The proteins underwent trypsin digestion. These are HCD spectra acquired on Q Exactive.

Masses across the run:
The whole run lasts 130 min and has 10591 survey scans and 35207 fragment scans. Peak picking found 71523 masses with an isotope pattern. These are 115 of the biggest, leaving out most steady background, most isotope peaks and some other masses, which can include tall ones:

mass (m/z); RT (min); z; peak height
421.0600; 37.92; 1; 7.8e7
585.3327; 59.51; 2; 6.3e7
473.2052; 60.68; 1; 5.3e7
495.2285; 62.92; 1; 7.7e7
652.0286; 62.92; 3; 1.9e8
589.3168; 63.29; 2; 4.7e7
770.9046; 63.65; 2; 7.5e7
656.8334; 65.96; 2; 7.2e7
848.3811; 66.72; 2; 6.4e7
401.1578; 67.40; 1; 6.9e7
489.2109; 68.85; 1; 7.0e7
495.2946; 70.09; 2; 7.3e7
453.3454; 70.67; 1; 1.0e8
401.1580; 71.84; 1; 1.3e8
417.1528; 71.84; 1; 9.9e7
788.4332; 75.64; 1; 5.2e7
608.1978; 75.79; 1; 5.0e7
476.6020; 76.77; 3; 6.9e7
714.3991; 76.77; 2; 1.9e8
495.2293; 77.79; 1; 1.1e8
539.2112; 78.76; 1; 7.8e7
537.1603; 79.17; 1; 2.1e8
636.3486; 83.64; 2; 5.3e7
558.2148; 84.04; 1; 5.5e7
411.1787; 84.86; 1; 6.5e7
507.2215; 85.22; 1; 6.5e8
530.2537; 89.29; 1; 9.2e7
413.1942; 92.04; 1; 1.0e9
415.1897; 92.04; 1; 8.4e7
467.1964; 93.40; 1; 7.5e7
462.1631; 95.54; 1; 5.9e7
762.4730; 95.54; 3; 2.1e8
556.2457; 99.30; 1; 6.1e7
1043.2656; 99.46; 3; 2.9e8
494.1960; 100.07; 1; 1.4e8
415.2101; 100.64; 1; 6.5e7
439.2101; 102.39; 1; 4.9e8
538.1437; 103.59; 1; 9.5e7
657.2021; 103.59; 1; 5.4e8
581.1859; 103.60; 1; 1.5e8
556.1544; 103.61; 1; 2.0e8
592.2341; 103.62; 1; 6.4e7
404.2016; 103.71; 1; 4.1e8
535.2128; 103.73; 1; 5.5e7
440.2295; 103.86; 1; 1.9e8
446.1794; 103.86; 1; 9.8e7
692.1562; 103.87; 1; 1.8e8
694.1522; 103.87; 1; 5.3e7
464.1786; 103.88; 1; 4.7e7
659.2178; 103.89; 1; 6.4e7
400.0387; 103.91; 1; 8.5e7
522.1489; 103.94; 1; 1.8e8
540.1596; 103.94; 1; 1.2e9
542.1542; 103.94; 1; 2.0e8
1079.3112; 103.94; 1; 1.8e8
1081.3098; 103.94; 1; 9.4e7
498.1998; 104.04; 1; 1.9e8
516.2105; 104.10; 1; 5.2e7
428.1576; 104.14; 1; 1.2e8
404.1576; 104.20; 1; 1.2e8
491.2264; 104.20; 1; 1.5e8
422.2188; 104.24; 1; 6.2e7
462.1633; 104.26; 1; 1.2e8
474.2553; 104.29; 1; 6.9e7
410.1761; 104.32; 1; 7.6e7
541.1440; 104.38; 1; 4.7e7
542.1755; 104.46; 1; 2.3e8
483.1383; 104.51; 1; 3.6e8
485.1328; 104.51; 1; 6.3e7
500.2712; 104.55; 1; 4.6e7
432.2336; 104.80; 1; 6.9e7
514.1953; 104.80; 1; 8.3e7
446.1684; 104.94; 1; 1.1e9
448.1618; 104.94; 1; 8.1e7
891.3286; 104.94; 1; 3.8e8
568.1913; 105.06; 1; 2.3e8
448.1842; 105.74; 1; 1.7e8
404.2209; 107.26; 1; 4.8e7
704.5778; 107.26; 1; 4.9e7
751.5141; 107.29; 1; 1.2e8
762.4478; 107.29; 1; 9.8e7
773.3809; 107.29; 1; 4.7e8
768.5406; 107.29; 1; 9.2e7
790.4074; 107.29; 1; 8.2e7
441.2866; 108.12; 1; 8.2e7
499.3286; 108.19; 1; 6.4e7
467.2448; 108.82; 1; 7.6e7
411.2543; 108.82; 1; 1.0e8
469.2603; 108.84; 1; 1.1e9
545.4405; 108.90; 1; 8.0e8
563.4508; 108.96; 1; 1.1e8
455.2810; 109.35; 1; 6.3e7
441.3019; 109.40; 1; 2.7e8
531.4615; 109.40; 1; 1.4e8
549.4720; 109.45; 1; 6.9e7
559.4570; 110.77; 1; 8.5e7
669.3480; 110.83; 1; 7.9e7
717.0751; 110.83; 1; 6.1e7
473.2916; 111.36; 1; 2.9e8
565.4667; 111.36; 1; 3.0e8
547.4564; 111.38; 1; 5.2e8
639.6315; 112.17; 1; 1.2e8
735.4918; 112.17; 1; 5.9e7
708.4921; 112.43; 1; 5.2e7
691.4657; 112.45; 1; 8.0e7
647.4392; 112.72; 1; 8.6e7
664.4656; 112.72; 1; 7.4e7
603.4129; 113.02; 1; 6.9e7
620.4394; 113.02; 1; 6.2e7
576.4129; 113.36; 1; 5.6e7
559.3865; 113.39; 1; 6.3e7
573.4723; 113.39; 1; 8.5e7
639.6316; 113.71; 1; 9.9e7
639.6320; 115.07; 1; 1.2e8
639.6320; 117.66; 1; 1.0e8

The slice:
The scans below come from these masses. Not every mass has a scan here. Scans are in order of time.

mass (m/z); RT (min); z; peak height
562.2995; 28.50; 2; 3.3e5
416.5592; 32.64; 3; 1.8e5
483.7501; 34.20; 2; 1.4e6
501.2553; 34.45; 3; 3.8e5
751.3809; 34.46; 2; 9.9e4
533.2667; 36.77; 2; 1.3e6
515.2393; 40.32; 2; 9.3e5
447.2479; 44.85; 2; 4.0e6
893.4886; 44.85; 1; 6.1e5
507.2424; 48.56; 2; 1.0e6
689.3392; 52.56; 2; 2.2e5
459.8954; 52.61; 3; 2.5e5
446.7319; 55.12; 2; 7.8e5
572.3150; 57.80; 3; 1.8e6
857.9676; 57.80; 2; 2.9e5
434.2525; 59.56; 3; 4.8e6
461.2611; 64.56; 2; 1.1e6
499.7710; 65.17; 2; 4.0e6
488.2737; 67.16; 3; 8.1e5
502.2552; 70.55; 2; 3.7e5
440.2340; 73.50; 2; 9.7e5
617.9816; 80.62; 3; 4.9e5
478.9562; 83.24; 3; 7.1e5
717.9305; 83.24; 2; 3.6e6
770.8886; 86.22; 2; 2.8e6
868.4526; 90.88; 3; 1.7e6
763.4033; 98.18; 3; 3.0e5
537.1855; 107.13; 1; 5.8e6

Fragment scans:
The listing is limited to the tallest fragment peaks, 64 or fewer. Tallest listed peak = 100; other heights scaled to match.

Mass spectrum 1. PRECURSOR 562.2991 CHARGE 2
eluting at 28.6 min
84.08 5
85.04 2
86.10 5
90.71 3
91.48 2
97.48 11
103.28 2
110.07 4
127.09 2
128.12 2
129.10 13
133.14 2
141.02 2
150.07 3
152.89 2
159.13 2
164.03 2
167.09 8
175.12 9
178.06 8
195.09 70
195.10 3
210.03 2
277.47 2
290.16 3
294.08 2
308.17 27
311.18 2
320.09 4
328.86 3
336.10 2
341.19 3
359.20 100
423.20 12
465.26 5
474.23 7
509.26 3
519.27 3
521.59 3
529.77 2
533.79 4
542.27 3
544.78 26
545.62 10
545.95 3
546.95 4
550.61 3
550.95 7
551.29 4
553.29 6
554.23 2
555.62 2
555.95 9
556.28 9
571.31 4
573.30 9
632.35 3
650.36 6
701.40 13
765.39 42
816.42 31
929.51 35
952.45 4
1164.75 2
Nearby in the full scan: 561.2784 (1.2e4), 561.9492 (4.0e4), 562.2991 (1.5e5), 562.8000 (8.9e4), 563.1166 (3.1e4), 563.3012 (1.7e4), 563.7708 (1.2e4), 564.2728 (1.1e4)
Peak assignments:
84.08  immonium K-NH3
86.10  immonium L/I
110.07  immonium H
167.09  a2
175.12  y1
195.09  b2
290.16  b3-H2O
308.17  b3
341.19  y3-H2O
359.20  y3
423.20  b4
465.26  y8^2
474.23  y4
533.79  y9^2
551.29  b5
553.29  precursor-H2O^2
573.30  y5
632.35  b6-H2O
650.36  b6
701.40  y6
765.39  b7
816.42  y7
929.51  y8
Best candidate: GHLDKVDPSR
Confidence in the match: 99%
Runners-up: -

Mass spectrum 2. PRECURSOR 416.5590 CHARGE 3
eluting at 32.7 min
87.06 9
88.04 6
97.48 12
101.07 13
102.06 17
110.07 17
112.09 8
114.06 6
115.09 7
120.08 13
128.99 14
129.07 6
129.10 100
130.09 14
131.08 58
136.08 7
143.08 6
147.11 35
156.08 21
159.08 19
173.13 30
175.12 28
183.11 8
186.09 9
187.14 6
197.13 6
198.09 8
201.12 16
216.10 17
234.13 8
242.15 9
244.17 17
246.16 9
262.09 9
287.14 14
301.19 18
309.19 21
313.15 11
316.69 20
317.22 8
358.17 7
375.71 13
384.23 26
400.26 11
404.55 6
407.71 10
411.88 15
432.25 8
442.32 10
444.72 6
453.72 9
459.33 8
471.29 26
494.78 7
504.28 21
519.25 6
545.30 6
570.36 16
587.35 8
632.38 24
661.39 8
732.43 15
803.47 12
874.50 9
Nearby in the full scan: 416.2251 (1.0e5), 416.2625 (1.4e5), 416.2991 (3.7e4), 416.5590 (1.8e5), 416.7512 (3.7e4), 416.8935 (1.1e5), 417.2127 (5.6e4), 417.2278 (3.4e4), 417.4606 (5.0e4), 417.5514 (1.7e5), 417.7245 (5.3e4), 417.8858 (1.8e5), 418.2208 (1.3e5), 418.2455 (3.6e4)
Peak assignments:
87.06  immonium N
88.04  immonium D
129.10  y1-H2O
130.09  y1-NH3
131.08  a2
147.11  y1
159.08  b2
287.14  int ATN
358.17  int ATNA
459.33  y4
494.78  y10^2
545.30  y11^2
661.39  y6
732.43  y7
803.47  y8
874.50  y9
Best candidate: SATNAAASDALKK
Confidence in the match: 99%
Runners-up: -

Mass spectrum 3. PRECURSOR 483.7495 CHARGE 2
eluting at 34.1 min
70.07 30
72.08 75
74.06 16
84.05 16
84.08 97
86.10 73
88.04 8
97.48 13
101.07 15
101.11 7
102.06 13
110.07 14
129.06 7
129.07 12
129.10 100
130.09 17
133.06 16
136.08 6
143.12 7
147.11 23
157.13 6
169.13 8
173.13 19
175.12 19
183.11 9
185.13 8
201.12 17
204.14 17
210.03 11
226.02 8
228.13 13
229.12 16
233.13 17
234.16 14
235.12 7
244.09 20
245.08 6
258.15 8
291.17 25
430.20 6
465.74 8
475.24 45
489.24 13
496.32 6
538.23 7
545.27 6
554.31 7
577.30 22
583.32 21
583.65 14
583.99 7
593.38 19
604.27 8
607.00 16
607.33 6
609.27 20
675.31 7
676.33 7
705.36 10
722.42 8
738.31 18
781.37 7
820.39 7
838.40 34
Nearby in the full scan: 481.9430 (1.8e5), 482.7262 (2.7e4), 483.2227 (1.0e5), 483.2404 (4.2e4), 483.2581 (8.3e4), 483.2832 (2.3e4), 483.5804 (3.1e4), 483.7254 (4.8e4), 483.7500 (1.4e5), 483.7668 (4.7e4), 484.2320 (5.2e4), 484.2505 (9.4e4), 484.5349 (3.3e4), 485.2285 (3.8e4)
Peak assignments:
72.08  immonium V
84.05  immonium E-H2O
84.08  immonium K-NH3
88.04  immonium D
101.11  a1
102.06  immonium E
129.10  y1-H2O
130.09  y1-NH3
147.11  y1
204.14  y2
291.17  y3
430.20  b4
475.24  precursor-NH3^2
676.33  b6
781.37  y7
820.39  b8
838.40  y8
Best candidate: KGEDFVSGK
Confidence in the match: 99%
Runners-up: -

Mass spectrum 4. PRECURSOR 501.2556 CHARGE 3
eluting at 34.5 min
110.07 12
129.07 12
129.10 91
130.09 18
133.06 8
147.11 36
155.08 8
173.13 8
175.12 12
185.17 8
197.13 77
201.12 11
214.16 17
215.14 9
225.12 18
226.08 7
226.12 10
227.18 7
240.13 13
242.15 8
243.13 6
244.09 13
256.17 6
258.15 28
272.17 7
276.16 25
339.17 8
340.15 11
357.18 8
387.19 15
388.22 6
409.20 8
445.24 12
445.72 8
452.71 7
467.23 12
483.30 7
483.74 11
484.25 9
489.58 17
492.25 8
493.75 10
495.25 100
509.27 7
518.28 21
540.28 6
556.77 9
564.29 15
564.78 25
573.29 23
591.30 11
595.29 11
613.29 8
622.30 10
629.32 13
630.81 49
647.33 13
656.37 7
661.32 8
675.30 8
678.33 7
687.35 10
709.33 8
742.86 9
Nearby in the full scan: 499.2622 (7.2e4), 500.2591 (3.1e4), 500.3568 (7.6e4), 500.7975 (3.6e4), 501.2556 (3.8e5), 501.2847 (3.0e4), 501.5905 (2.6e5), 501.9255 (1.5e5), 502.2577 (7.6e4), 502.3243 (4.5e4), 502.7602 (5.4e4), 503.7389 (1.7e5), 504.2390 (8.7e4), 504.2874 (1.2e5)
Peak assignments:
129.10  y1-H2O
130.09  y1-NH3
147.11  y1
214.16  a2
215.14  int EL-CO
225.12  b2-NH3
242.15  b2
243.13  int EL
244.09  int DQ
258.15  y2-H2O
276.16  y2
339.17  b3-H2O
340.15  b3-NH3
357.18  b3
387.19  y3-H2O
388.22  y6^2
445.24  y7^2
467.23  b4-H2O
483.74  b8-H2O^2
495.25  precursor-H2O^3
509.27  y8^2
518.28  y4
540.28  b9-H2O^2
564.29  y9-H2O^2
564.78  y9-NH3^2
573.29  y9^2
595.29  b5-H2O
613.29  b5
622.30  y10-NH3^2
629.32  y5-H2O
630.81  y10^2
647.33  y5
678.33  b11^2
687.35  y11^2
709.33  b6-H2O
Best candidate: QLDQQNKELEEK
Confidence in the match: 99%
Runners-up: -

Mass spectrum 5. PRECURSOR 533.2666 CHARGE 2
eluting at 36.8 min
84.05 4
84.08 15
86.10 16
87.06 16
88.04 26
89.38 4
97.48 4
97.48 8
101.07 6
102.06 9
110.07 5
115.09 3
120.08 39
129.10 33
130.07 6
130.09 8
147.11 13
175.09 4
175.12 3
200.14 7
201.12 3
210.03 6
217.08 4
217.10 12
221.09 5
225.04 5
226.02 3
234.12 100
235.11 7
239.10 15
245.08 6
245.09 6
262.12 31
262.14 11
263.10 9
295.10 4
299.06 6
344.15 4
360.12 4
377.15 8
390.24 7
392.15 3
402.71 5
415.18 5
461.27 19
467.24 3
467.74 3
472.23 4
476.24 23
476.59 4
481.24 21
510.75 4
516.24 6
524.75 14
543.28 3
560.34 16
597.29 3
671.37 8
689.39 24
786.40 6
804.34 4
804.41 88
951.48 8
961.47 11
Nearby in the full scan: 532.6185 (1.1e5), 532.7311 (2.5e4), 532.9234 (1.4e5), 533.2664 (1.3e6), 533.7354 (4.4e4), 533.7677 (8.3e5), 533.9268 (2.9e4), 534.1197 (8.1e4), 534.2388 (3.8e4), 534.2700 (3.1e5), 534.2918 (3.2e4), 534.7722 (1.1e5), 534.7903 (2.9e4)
Peak assignments:
84.05  immonium E-H2O
84.08  immonium K-NH3
87.06  a1
88.04  immonium D
102.06  immonium E
120.08  immonium F
129.10  y1-H2O
130.09  y1-NH3
147.11  y1
200.14  int AK
217.08  int DE-CO
234.12  a2
235.11  int FD-CO
245.08  int DE
245.09  b2-NH3
262.12  b2
262.14  y2
263.10  int FD
344.15  int DEV
360.12  b3-NH3
377.15  b3
390.24  y3
392.15  int FDE
402.71  y7^2
415.18  int DEVA
461.27  y4
467.24  y8-H2O^2
467.74  y8-H2O^2 13C
476.24  y8^2
524.75  precursor-NH3^2
560.34  y5
671.37  y6-H2O
689.39  y6
786.40  y7-H2O
804.41  y7
951.48  y8
Best candidate: NFDEVAKDK
Confidence in the match: 99%
Runners-up: -

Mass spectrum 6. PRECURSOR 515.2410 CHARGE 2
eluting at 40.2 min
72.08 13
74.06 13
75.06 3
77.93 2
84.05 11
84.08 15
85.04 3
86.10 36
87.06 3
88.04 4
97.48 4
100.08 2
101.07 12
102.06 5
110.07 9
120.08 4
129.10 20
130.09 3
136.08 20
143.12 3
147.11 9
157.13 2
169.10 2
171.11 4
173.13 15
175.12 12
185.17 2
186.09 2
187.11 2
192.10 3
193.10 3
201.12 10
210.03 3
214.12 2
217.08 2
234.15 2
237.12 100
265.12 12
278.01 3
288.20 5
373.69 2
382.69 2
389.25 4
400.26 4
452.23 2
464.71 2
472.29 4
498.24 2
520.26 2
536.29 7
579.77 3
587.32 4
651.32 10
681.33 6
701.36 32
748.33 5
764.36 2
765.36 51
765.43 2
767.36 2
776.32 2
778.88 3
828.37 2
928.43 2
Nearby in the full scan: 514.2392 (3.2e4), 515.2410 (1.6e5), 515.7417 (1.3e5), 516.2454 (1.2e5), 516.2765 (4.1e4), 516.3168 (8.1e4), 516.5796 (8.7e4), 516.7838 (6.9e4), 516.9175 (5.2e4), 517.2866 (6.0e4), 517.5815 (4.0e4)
Peak assignments:
74.06  a1
86.10  immonium L/I
87.06  immonium N
88.04  immonium D
136.08  immonium Y
175.12  y1
237.12  a2
265.12  b2
288.20  y2
389.25  y3
464.71  y7^2
472.29  y4-CH4SO
536.29  y4
587.32  y5-CH4SO
651.32  y5
701.36  y6-CH4SO
748.33  y6-NH3
765.36  y6
928.43  y7
Best candidate: TYNDM[Oxidation]TIR
Confidence in the match: 99%
Runners-up: -

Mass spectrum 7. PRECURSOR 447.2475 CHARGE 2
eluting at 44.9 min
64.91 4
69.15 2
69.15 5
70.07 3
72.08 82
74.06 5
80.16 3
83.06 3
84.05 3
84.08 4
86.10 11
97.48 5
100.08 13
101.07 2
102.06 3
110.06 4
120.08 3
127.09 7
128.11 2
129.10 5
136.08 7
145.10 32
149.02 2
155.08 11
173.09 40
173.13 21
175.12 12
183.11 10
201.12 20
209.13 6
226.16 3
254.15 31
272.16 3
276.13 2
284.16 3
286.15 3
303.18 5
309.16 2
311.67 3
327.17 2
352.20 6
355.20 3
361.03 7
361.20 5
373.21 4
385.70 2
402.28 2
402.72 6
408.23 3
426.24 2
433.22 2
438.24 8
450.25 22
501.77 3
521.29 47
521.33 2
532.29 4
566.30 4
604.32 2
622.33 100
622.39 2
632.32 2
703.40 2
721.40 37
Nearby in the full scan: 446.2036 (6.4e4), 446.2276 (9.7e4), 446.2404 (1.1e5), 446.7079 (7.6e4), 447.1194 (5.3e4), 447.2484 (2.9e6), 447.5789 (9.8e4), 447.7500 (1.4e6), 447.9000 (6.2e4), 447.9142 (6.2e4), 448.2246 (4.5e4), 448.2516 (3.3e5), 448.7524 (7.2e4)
Peak assignments:
72.08  immonium V
74.06  immonium T
84.05  immonium Q-NH3
101.07  immonium Q
120.08  immonium F
145.10  a2
155.08  b2-H2O
173.09  b2
173.13  int TV-CO
175.12  y1
183.11  int TV-H2O
201.12  int TV
254.15  b3-H2O
272.16  b3
276.13  int FQ
286.15  y2-NH3
303.18  y2
311.67  y5^2
352.20  y6-H2O^2
355.20  b4-H2O
361.20  y6^2
373.21  b4
402.72  y7-H2O^2
426.24  b5-H2O
433.22  y3-NH3
438.24  precursor-H2O^2
450.25  y3
521.29  y4
604.32  y5-H2O
622.33  y5
703.40  y6-H2O
721.40  y6
Best candidate: ATVTAFQR
Confidence in the match: 90%
Runners-up: -

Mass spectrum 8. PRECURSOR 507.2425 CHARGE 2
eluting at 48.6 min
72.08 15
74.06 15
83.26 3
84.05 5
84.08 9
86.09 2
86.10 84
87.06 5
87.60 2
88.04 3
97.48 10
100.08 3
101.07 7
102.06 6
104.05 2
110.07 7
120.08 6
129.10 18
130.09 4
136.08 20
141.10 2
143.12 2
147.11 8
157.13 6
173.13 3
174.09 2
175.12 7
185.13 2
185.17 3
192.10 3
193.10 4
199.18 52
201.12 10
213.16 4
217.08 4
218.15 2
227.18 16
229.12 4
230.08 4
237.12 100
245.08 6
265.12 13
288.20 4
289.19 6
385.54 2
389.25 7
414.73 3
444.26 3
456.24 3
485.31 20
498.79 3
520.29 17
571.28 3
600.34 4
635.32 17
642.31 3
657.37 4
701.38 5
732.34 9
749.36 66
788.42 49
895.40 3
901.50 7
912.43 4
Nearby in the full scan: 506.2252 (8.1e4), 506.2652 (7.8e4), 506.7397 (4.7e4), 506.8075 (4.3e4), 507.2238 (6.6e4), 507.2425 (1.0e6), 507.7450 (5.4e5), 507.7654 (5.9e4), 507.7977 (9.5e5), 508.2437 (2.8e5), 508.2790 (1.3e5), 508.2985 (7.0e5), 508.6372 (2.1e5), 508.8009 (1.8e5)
Against scan 6, the neutral mass is about 16.00 Da lighter. Shared peaks include that scan's b2, y1, y2 and y3. Moved by the same mass: that scan's y4 to 520.29, y5 to 635.32, y6 to 749.36, y7 to 912.43.
Peak assignments:
74.06  a1
86.10  immonium L/I
87.06  immonium N
88.04  immonium D
104.05  immonium M
136.08  immonium Y
175.12  y1
230.08  int ND
237.12  a2
265.12  b2
288.20  y2
389.25  y3
520.29  y4
635.32  y5
732.34  y6-NH3
749.36  y6
895.40  y7-NH3
912.43  y7
Best candidate: TYNDMTIR
Confidence in the match: 99%
Runners-up: -

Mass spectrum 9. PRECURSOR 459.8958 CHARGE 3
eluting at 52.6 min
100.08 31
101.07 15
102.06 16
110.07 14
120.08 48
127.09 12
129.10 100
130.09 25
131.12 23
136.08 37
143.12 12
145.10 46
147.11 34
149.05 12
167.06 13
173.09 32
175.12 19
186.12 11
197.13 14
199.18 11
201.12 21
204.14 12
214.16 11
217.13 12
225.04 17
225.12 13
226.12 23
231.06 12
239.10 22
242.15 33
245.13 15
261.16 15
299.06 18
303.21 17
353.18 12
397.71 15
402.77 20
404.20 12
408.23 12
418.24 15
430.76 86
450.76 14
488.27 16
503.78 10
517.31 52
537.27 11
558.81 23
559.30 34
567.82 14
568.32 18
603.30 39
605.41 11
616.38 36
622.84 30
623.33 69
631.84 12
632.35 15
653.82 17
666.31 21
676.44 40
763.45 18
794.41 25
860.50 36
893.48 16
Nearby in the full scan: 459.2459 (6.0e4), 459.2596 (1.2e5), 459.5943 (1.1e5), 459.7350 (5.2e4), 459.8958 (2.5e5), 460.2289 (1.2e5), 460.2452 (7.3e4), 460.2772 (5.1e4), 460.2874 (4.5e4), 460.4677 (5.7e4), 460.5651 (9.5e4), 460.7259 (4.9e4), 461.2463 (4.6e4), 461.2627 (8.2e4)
Peak assignments:
120.08  immonium F
129.10  y1-H2O
130.09  y1-NH3
145.10  a2
147.11  y1
173.09  b2
303.21  y2
418.24  y3
430.76  y7^2
488.27  y8^2
517.31  y4
537.27  y9-NH3^2
603.30  y10^2
616.38  y5
653.82  y11^2
763.45  y6
860.50  y7
Best candidate: ATDDDPFVVDRK
Confidence in the match: 99%
Runners-up: -

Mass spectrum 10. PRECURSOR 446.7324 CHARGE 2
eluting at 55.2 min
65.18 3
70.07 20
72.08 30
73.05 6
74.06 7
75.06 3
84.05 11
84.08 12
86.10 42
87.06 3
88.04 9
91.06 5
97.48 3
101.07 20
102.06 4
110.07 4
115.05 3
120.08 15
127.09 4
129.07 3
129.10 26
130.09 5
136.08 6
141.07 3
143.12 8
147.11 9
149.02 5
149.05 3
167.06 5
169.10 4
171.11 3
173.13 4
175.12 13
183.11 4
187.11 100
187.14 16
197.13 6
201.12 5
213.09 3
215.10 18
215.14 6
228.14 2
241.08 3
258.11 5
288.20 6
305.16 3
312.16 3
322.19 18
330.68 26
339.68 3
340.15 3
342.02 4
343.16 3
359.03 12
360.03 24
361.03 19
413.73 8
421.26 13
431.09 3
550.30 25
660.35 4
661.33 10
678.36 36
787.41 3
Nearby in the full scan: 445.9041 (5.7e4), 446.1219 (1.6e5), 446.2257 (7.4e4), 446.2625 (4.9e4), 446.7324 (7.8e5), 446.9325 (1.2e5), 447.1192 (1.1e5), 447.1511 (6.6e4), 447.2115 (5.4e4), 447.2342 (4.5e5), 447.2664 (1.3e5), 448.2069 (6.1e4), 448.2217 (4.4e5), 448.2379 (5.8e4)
Peak assignments:
72.08  immonium V
84.05  immonium E-H2O
88.04  a1
101.07  immonium Q
102.06  immonium E
120.08  immonium F
175.12  y1
187.11  a2
215.10  b2
228.14  int VQ
258.11  int QE
305.16  y2-NH3
322.19  y2
330.68  y5-H2O^2
339.68  y5^2
343.16  b3
421.26  y3
550.30  y4
660.35  y5-H2O
661.33  y5-NH3
678.36  y5
Best candidate: DVQEVFR
Confidence in the match: 80%
Runners-up: none of these, probability 20%

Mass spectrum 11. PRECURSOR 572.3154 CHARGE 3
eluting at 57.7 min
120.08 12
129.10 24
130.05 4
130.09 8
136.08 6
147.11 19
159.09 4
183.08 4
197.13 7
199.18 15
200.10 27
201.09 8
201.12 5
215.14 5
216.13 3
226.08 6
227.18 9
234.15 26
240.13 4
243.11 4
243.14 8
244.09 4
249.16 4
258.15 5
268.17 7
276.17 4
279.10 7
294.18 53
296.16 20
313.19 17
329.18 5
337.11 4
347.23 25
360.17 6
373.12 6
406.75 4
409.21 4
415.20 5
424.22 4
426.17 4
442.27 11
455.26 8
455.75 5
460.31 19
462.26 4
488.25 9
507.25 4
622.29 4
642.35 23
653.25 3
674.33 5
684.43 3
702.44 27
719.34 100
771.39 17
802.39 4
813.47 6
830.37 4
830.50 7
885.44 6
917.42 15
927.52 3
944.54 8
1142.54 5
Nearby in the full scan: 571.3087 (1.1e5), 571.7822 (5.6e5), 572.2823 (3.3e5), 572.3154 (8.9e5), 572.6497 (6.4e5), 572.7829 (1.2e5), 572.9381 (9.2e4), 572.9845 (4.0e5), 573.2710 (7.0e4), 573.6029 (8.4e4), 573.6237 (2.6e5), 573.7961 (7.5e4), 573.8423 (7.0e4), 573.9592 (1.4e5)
Peak assignments:
129.10  y1-H2O
130.09  y1-NH3
147.11  y1
216.13  y2-H2O
234.15  y2
240.13  b2-H2O
258.15  b2
329.18  b3
347.23  y3
406.75  y7-H2O^2
442.27  b4
460.31  y4
507.25  b9^2
642.35  b6
684.43  y6-H2O
702.44  y6
771.39  b7
813.47  y7-NH3
830.50  y7
885.44  b8
927.52  y8-NH3
944.54  y8
1142.54  b10
Best candidate: KEALEAENQELLLSK
Confidence in the match: 99%
Runners-up: -

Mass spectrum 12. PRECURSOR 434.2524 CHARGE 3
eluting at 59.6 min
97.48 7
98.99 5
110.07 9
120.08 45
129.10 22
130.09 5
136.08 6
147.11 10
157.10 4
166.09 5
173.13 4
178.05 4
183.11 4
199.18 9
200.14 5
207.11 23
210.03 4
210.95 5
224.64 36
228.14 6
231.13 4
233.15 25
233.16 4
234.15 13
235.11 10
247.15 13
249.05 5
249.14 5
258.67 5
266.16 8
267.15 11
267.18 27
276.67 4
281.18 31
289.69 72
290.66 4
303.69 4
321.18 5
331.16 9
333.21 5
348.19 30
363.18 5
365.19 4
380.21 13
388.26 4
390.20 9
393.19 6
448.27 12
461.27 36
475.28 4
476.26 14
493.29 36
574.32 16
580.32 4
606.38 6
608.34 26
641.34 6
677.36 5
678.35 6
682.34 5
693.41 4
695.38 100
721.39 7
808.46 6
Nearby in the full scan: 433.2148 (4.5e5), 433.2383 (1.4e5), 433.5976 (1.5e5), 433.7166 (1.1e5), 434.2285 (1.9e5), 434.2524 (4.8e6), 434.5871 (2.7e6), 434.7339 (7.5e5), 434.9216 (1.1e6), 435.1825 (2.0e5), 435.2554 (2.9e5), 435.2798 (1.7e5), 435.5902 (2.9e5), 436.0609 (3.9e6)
Peak assignments:
110.07  immonium H
120.08  immonium F
129.10  y1-H2O
130.09  y1-NH3
147.11  y1
166.09  y3-NH3^2
200.14  int NL-CO
207.11  int SF-CO
228.14  int NL
234.15  y2
235.11  int SF
247.15  b4^2
249.14  b2-NH3
266.16  b2
303.69  b5^2
331.16  y3-NH3
348.19  y3
363.18  b3-NH3
365.19  int HNL
380.21  b3
461.27  y4
475.28  b4-H2O
476.26  b4-NH3
493.29  b4
606.38  b5
608.34  y5
677.36  y6-H2O
678.35  y6-NH3
693.41  b6
695.38  y6
808.46  y7
Best candidate: KHNLISFINSK
Confidence in the match: 99%
Runners-up: -

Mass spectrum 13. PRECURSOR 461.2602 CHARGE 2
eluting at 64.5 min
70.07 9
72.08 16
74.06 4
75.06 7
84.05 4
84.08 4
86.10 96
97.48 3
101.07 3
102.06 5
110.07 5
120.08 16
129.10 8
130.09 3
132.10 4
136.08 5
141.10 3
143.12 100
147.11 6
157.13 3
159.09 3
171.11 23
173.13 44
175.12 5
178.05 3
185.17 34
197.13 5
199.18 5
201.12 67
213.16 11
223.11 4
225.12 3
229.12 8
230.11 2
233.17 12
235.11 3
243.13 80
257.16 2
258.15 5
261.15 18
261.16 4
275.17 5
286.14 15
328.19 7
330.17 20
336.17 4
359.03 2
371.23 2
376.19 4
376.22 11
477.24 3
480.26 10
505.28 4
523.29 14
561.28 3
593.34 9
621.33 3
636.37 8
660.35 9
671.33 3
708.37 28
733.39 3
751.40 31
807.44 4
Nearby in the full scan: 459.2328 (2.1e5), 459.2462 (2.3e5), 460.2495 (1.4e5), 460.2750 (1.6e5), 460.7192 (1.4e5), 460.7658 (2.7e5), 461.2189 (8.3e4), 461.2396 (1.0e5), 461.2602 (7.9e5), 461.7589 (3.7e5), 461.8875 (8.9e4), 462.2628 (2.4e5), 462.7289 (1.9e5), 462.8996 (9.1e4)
Peak assignments:
74.06  immonium T
84.05  immonium Q-NH3
84.08  immonium K-NH3
86.10  immonium L/I
101.07  immonium Q
120.08  immonium F
129.10  y1-H2O
130.09  y1-NH3
143.12  a2
147.11  y1
171.11  b2
201.12  int ID-CO
229.12  int ID
230.11  int TQ
233.17  int IF-CO
257.16  y2-H2O
258.15  a3
261.16  int IF
275.17  y2
286.14  b3
376.19  int DIF
376.22  y3
477.24  int DIFT
505.28  y4-H2O
523.29  y4
636.37  y5
733.39  y6-H2O
751.40  y6
Best candidate: GIDIFTQK
Confidence in the match: 90%
Runners-up: -

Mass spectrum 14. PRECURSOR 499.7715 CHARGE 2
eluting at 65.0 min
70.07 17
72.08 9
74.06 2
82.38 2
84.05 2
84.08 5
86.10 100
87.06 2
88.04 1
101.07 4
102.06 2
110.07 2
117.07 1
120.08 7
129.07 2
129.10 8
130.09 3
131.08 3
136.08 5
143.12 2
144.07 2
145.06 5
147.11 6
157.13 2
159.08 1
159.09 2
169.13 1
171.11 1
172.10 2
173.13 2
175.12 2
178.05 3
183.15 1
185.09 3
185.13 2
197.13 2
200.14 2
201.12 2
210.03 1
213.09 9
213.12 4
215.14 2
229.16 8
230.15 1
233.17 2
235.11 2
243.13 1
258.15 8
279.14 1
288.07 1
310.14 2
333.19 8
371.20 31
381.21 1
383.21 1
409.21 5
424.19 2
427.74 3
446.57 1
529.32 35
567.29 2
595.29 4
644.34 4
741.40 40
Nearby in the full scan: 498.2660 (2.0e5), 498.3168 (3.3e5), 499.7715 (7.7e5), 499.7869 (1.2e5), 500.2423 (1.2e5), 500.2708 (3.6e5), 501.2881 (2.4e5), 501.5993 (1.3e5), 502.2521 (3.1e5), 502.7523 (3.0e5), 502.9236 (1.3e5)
Peak assignments:
70.07  immonium P
72.08  immonium V
84.08  immonium K-NH3
86.10  immonium L/I
88.04  immonium D
117.07  a2
129.10  y1-H2O
130.09  y1-NH3
143.12  int GL-CO
145.06  b2
147.11  y1
159.09  immonium W
169.13  int PV-CO
171.11  int GL
185.09  int PD-CO
197.13  int PV
213.09  int PD
230.15  a3
258.15  b3
310.14  int PDP
333.19  y2
371.20  y6^2
383.21  int PVW
409.21  int PDPV
427.74  y7^2
529.32  y4
595.29  int PDPVW
644.34  y5
741.40  y6
Best candidate: SGLPDPVWK
Confidence in the match: 99%
Runners-up: -

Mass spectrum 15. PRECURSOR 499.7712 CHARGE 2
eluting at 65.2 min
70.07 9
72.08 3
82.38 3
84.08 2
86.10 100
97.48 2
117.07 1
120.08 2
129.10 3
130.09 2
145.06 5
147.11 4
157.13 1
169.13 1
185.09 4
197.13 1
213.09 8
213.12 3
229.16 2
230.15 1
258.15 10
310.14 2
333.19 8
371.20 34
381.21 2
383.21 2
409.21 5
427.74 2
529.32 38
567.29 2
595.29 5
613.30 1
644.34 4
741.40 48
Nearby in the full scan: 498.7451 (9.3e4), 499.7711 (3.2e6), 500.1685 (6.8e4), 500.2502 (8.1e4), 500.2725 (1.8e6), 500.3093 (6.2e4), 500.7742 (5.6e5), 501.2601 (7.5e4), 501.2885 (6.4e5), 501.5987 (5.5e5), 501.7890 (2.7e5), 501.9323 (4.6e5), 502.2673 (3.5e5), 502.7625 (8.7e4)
Same precursor as scan 14 and at about the same time. Recurring here: scan 14's b3, y1, y2, y4, y5, y6, y6^2 and y7^2.
Peak assignments:
70.07  immonium P
72.08  immonium V
84.08  immonium K-NH3
86.10  immonium L/I
117.07  a2
129.10  y1-H2O
130.09  y1-NH3
145.06  b2
147.11  y1
169.13  int PV-CO
185.09  int PD-CO
197.13  int PV
213.09  int PD
230.15  a3
258.15  b3
310.14  int PDP
333.19  y2
371.20  y6^2
383.21  int PVW
409.21  int PDPV
427.74  y7^2
529.32  y4
595.29  int PDPVW
644.34  y5
741.40  y6
Best candidate: SGLPDPVWK
Confidence in the match: 99%
Runners-up: -

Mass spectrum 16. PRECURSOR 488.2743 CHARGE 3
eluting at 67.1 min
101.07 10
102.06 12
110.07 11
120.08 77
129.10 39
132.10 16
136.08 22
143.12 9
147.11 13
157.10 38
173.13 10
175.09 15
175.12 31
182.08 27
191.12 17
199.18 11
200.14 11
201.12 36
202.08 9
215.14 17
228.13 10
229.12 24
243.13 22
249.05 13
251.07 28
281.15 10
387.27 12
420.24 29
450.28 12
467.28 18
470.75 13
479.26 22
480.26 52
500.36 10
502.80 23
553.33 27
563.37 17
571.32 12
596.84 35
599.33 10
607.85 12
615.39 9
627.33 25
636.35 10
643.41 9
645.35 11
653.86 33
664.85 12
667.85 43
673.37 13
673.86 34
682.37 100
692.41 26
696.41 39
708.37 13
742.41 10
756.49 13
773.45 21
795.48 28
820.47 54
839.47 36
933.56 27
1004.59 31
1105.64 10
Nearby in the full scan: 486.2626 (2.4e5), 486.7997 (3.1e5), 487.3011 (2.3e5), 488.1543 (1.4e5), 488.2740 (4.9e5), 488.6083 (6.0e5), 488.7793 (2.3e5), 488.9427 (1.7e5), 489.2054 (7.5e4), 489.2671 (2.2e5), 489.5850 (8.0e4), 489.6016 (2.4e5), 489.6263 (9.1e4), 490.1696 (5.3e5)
Peak assignments:
101.07  immonium Q
102.06  immonium E
120.08  immonium F
129.10  a2
157.10  b2
175.12  y1
202.08  int NS
215.14  int EL-CO
243.13  int EL
450.28  y3
467.28  y7^2
502.80  y8^2
553.33  y9^2
563.37  y4
596.84  y10^2
645.35  y11-NH3^2
653.86  y11^2
673.37  y12-H2O^2
673.86  y12-NH3^2
682.37  y12^2
692.41  y5
820.47  y6
933.56  y7
1004.59  y8
1105.64  y9
Best candidate: VGNSTAIQELFKR
Confidence in the match: 99%
Runners-up: -

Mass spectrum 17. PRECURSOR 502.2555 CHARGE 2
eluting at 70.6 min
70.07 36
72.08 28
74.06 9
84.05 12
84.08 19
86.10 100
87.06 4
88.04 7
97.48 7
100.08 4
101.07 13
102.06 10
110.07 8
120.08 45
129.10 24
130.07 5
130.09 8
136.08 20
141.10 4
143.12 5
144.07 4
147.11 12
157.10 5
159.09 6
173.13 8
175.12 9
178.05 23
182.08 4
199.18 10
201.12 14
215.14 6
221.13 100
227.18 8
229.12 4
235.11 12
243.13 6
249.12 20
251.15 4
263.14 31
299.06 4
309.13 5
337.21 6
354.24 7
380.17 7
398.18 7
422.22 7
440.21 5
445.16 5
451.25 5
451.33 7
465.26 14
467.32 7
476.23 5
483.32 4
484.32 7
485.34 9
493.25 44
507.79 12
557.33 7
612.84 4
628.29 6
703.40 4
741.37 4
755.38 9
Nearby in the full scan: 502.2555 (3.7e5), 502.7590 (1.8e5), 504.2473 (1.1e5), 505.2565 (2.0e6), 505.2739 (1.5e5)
Peak assignments: none made
Best candidate: none found

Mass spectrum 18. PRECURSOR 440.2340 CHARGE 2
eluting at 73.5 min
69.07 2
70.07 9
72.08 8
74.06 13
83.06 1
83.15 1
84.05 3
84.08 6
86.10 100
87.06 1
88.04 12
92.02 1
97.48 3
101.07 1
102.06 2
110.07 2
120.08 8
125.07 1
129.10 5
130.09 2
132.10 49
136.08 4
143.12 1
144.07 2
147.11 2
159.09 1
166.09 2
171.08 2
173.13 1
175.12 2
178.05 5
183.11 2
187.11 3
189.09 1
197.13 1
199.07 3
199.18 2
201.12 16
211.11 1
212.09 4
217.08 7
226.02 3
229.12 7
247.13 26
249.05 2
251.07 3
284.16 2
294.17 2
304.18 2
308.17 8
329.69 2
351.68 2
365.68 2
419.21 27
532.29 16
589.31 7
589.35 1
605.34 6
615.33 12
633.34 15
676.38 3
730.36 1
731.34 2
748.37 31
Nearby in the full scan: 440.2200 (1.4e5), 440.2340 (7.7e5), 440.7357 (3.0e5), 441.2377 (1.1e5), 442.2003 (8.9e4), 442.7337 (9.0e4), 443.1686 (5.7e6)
Peak assignments:
74.06  immonium T
86.10  immonium L/I
88.04  immonium D
120.08  immonium F
132.10  y1
189.09  int TD-CO
199.07  int TD-H2O
217.08  int TD
229.12  y2-H2O
247.13  y2
304.18  b2
308.17  b5-H2O^2
365.68  b6-H2O^2
419.21  b3
532.29  b4
605.34  a5
615.33  b5-H2O
633.34  b5
730.36  b6-H2O
731.34  b6-NH3
748.37  b6
Best candidate: RFDLTDI
Confidence in the match: 95%
Runners-up: -

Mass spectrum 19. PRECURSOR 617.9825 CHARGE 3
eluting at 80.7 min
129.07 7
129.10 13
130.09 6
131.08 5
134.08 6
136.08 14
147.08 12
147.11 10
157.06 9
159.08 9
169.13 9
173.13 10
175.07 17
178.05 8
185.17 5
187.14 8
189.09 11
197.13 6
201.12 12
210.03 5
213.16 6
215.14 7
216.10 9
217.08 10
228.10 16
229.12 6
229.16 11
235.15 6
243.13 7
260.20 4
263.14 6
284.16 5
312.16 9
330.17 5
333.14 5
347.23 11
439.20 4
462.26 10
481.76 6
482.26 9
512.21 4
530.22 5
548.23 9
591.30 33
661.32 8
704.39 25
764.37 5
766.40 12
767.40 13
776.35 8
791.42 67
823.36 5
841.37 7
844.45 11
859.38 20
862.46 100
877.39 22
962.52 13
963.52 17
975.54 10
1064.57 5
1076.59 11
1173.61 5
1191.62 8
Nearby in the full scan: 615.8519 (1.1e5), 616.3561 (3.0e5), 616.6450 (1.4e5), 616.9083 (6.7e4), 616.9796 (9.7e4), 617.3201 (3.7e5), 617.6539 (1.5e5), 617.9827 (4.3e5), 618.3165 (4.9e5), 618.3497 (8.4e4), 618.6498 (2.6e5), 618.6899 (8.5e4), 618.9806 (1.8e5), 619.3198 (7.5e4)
Peak assignments:
129.10  y1-H2O
130.09  y1-NH3
131.08  int SA-CO
147.08  a2
147.11  y1
157.06  b2-H2O
159.08  int SA
173.13  int SL-CO
175.07  b2
187.14  int TI-CO
189.09  int DT-CO
197.13  int TI-H2O
201.12  int SL
215.14  int TI
216.10  int SQ
217.08  int DT
228.10  b3-H2O
229.12  int LD
243.13  int LE
260.20  y2
312.16  int LDT-H2O
330.17  int LDT
333.14  b4
347.23  y3
462.26  y4
530.22  b6-H2O
548.23  b6
591.30  y5
661.32  b7
704.39  y6
776.35  b8
791.42  y7
844.45  y8-H2O
859.38  b9-H2O
862.46  y8
877.39  b9
975.54  y9
1076.59  y10
1173.61  y11-H2O
1191.62  y11
Best candidate: SSASSQLDTIASLEDSLK
Confidence in the match: 99%
Runners-up: -

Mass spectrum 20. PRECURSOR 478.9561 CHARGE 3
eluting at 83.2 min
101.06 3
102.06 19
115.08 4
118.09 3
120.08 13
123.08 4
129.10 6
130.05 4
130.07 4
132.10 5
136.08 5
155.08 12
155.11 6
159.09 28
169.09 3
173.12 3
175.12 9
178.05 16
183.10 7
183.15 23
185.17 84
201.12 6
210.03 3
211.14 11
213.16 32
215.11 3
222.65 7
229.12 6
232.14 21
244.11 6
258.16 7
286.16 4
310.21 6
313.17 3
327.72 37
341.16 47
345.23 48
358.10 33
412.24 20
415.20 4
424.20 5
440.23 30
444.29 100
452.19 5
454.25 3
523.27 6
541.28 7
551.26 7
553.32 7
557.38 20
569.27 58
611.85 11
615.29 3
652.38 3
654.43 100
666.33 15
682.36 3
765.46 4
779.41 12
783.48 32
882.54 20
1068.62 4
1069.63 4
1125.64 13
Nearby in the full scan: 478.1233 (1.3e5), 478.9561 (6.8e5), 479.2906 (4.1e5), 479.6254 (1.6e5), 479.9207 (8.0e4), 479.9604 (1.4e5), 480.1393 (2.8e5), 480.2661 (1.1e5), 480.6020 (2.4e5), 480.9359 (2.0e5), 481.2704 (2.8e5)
Peak assignments:
102.06  immonium E
155.08  int PG
159.09  immonium W
173.12  y3^2
175.12  y1
183.15  int PI-CO
185.17  a2
201.12  int VE-CO
211.14  int PI
213.16  b2
215.11  y2-NH3
222.65  y4^2
229.12  int VE
232.14  y2
244.11  int GW
258.16  int WV-CO
286.16  int WV
310.21  b3
327.72  y6^2
341.16  int PGW
345.23  y3
415.20  int WVE
440.23  int VPGW
444.29  y4
553.32  b5
557.38  y5
569.27  int PGWVE
611.85  y11^2
652.38  b6
654.43  y6
666.33  int PGWVEP
765.46  y7-H2O
783.48  y7
882.54  y8
1068.62  y9
1069.63  y9 13C
1125.64  y10
Best candidate: LVPGWVEPIVIGR
Confidence in the match: 99%
Runners-up: -

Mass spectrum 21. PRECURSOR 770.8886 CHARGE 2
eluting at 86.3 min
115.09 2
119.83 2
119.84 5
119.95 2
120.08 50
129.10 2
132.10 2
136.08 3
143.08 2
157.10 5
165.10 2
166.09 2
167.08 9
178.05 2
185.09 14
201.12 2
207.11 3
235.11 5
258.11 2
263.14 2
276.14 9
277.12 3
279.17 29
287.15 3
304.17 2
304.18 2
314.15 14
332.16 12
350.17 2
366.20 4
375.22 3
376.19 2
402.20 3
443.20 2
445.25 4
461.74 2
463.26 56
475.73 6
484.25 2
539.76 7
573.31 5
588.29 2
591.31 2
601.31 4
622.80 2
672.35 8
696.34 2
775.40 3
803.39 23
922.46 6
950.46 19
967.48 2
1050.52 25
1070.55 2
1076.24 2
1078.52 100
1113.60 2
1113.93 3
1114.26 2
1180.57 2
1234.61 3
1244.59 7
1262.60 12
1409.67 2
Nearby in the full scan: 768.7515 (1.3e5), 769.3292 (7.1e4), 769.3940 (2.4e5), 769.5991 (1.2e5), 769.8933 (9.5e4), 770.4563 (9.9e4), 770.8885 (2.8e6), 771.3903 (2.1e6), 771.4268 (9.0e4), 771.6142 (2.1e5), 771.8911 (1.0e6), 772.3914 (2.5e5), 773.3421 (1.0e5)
Peak assignments:
120.08  immonium F
132.10  y1
157.10  int PS-CO
167.08  int PS-H2O
185.09  int PS
207.11  int SF-CO
235.11  int SF
276.14  int FQ
279.17  y2
287.15  b2-NH3
304.18  b2
314.15  int PSF-H2O
332.16  int PSF
366.20  y3
375.22  b3
402.20  b7^2
445.25  y4-H2O
463.26  y4
475.73  b8^2
539.76  b9^2
573.31  y5-H2O
588.29  b10^2
591.31  y5
601.31  b5
622.80  b11-H2O^2
672.35  b6
696.34  b12-H2O^2
775.40  a7
803.39  b7
922.46  a8
950.46  b8
1050.52  a9
1078.52  b9
1234.61  a11
1244.59  b11-H2O
1262.60  b11
1409.67  b12
Best candidate: FRAPEAMFQPSFL
Confidence in the match: 99%
Runners-up: -

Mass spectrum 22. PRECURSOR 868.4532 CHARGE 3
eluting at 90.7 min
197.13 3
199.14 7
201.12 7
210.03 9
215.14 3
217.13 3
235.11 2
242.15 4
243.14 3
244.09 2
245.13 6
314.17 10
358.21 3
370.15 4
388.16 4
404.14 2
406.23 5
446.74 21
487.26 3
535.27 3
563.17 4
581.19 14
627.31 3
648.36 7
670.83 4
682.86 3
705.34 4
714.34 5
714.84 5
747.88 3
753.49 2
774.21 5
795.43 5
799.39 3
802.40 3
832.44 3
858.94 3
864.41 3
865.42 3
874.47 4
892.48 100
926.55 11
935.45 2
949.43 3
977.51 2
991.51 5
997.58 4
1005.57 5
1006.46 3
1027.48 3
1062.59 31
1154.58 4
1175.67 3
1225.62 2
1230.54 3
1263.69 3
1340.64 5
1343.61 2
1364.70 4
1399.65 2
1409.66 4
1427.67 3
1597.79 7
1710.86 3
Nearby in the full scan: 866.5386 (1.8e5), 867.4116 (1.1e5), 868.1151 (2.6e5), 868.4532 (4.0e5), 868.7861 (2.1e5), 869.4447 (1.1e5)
Peak assignments:
199.14  b2
201.12  y2-NH3
215.14  int LE-CO
217.13  int PF-CO
235.11  int YA
243.14  int LE
245.13  int PF
314.17  b3
358.21  int IPF
406.23  y4
446.74  y8^2
487.26  b9-H2O^2
535.27  y5
648.36  y6
670.83  b12^2
705.34  b13-H2O^2
714.34  b13^2
714.84  b13^2 13C
795.43  y7
799.39  b15^2
874.47  y8-H2O
892.48  y8
991.51  b9
1005.57  y9
1062.59  y10
1154.58  b10
1175.67  y11
1225.62  b11
1340.64  b12
1409.66  b13-H2O
1427.67  b13
1597.79  b15
1710.86  b16
Best candidate: VVDFTTAKEYADSLGIPFLETSAK as its M+1 isotope
Confidence in the match: 90%
Runners-up: VVDYTTAKEFADSLGIPFLETSAK as its M+1 isotope, probability 5%

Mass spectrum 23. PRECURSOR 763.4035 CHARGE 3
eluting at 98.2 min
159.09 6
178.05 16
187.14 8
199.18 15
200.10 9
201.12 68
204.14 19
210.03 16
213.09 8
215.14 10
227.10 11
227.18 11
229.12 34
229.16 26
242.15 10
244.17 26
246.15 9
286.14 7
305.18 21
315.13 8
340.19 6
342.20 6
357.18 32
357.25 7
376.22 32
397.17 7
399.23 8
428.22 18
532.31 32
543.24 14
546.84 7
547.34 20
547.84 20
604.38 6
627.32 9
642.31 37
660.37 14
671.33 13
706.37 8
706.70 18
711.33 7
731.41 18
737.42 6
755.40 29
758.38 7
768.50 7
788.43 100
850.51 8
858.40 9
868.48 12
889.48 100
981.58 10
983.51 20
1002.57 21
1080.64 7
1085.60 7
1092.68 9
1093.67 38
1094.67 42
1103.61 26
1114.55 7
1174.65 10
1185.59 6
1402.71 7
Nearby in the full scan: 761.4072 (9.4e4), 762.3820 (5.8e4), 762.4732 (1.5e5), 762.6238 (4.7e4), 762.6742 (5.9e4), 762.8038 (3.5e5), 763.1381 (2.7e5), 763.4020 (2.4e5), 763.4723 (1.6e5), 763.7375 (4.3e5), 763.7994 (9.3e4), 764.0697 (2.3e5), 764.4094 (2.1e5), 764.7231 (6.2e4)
Peak assignments:
187.14  int TL-CO
199.18  int IL-CO
200.10  int QA
201.12  a2
204.14  y2
215.14  int TL
227.18  int IL
229.12  b2
242.15  int LQ
286.14  int ADV
305.18  y3
315.13  int QAD
342.20  int ILD
357.18  b3
376.22  y4
399.23  int ADVI
428.22  b4
532.31  y6
543.24  b5
642.31  b6
660.37  y7
731.41  y8
755.40  b7
788.43  y9
868.48  b8
889.48  y10
983.51  b9
1002.57  y11
1085.60  y12-H2O
1103.61  y12
1114.55  b10
1174.65  y13
1185.59  b11
1402.71  y15-H2O
Best candidate: DLQADVILDMATLTGAQGVATGK
Confidence in the match: 99%
Runners-up: -

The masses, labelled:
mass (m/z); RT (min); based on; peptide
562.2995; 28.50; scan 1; GHLDKVDPSR
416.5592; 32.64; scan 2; SATNAAASDALKK
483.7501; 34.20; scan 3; KGEDFVSGK
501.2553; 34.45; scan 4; QLDQQNKELEEK
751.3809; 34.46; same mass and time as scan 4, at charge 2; QLDQQNKELEEK
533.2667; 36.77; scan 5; NFDEVAKDK
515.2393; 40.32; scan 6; TYNDM[Oxidation]TIR
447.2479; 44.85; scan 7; ATVTAFQR
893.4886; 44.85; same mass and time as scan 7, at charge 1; ATVTAFQR
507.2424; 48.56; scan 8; TYNDMTIR
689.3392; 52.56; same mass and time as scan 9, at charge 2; ATDDDPFVVDRK
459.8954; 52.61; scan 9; ATDDDPFVVDRK
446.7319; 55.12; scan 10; DVQEVFR (uncertain)
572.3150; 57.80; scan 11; KEALEAENQELLLSK
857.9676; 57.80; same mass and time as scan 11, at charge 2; KEALEAENQELLLSK
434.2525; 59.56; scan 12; KHNLISFINSK
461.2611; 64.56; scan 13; GIDIFTQK
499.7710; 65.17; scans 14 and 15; SGLPDPVWK
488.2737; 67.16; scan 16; VGNSTAIQELFKR
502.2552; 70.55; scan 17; no label
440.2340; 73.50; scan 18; RFDLTDI
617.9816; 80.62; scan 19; SSASSQLDTIASLEDSLK
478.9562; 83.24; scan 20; LVPGWVEPIVIGR
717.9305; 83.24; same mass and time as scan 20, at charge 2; LVPGWVEPIVIGR
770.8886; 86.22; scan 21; FRAPEAMFQPSFL
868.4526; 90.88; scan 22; VVDFTTAKEYADSLGIPFLETSAK as its M+1 isotope
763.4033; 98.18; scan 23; DLQADVILDMATLTGAQGVATGK
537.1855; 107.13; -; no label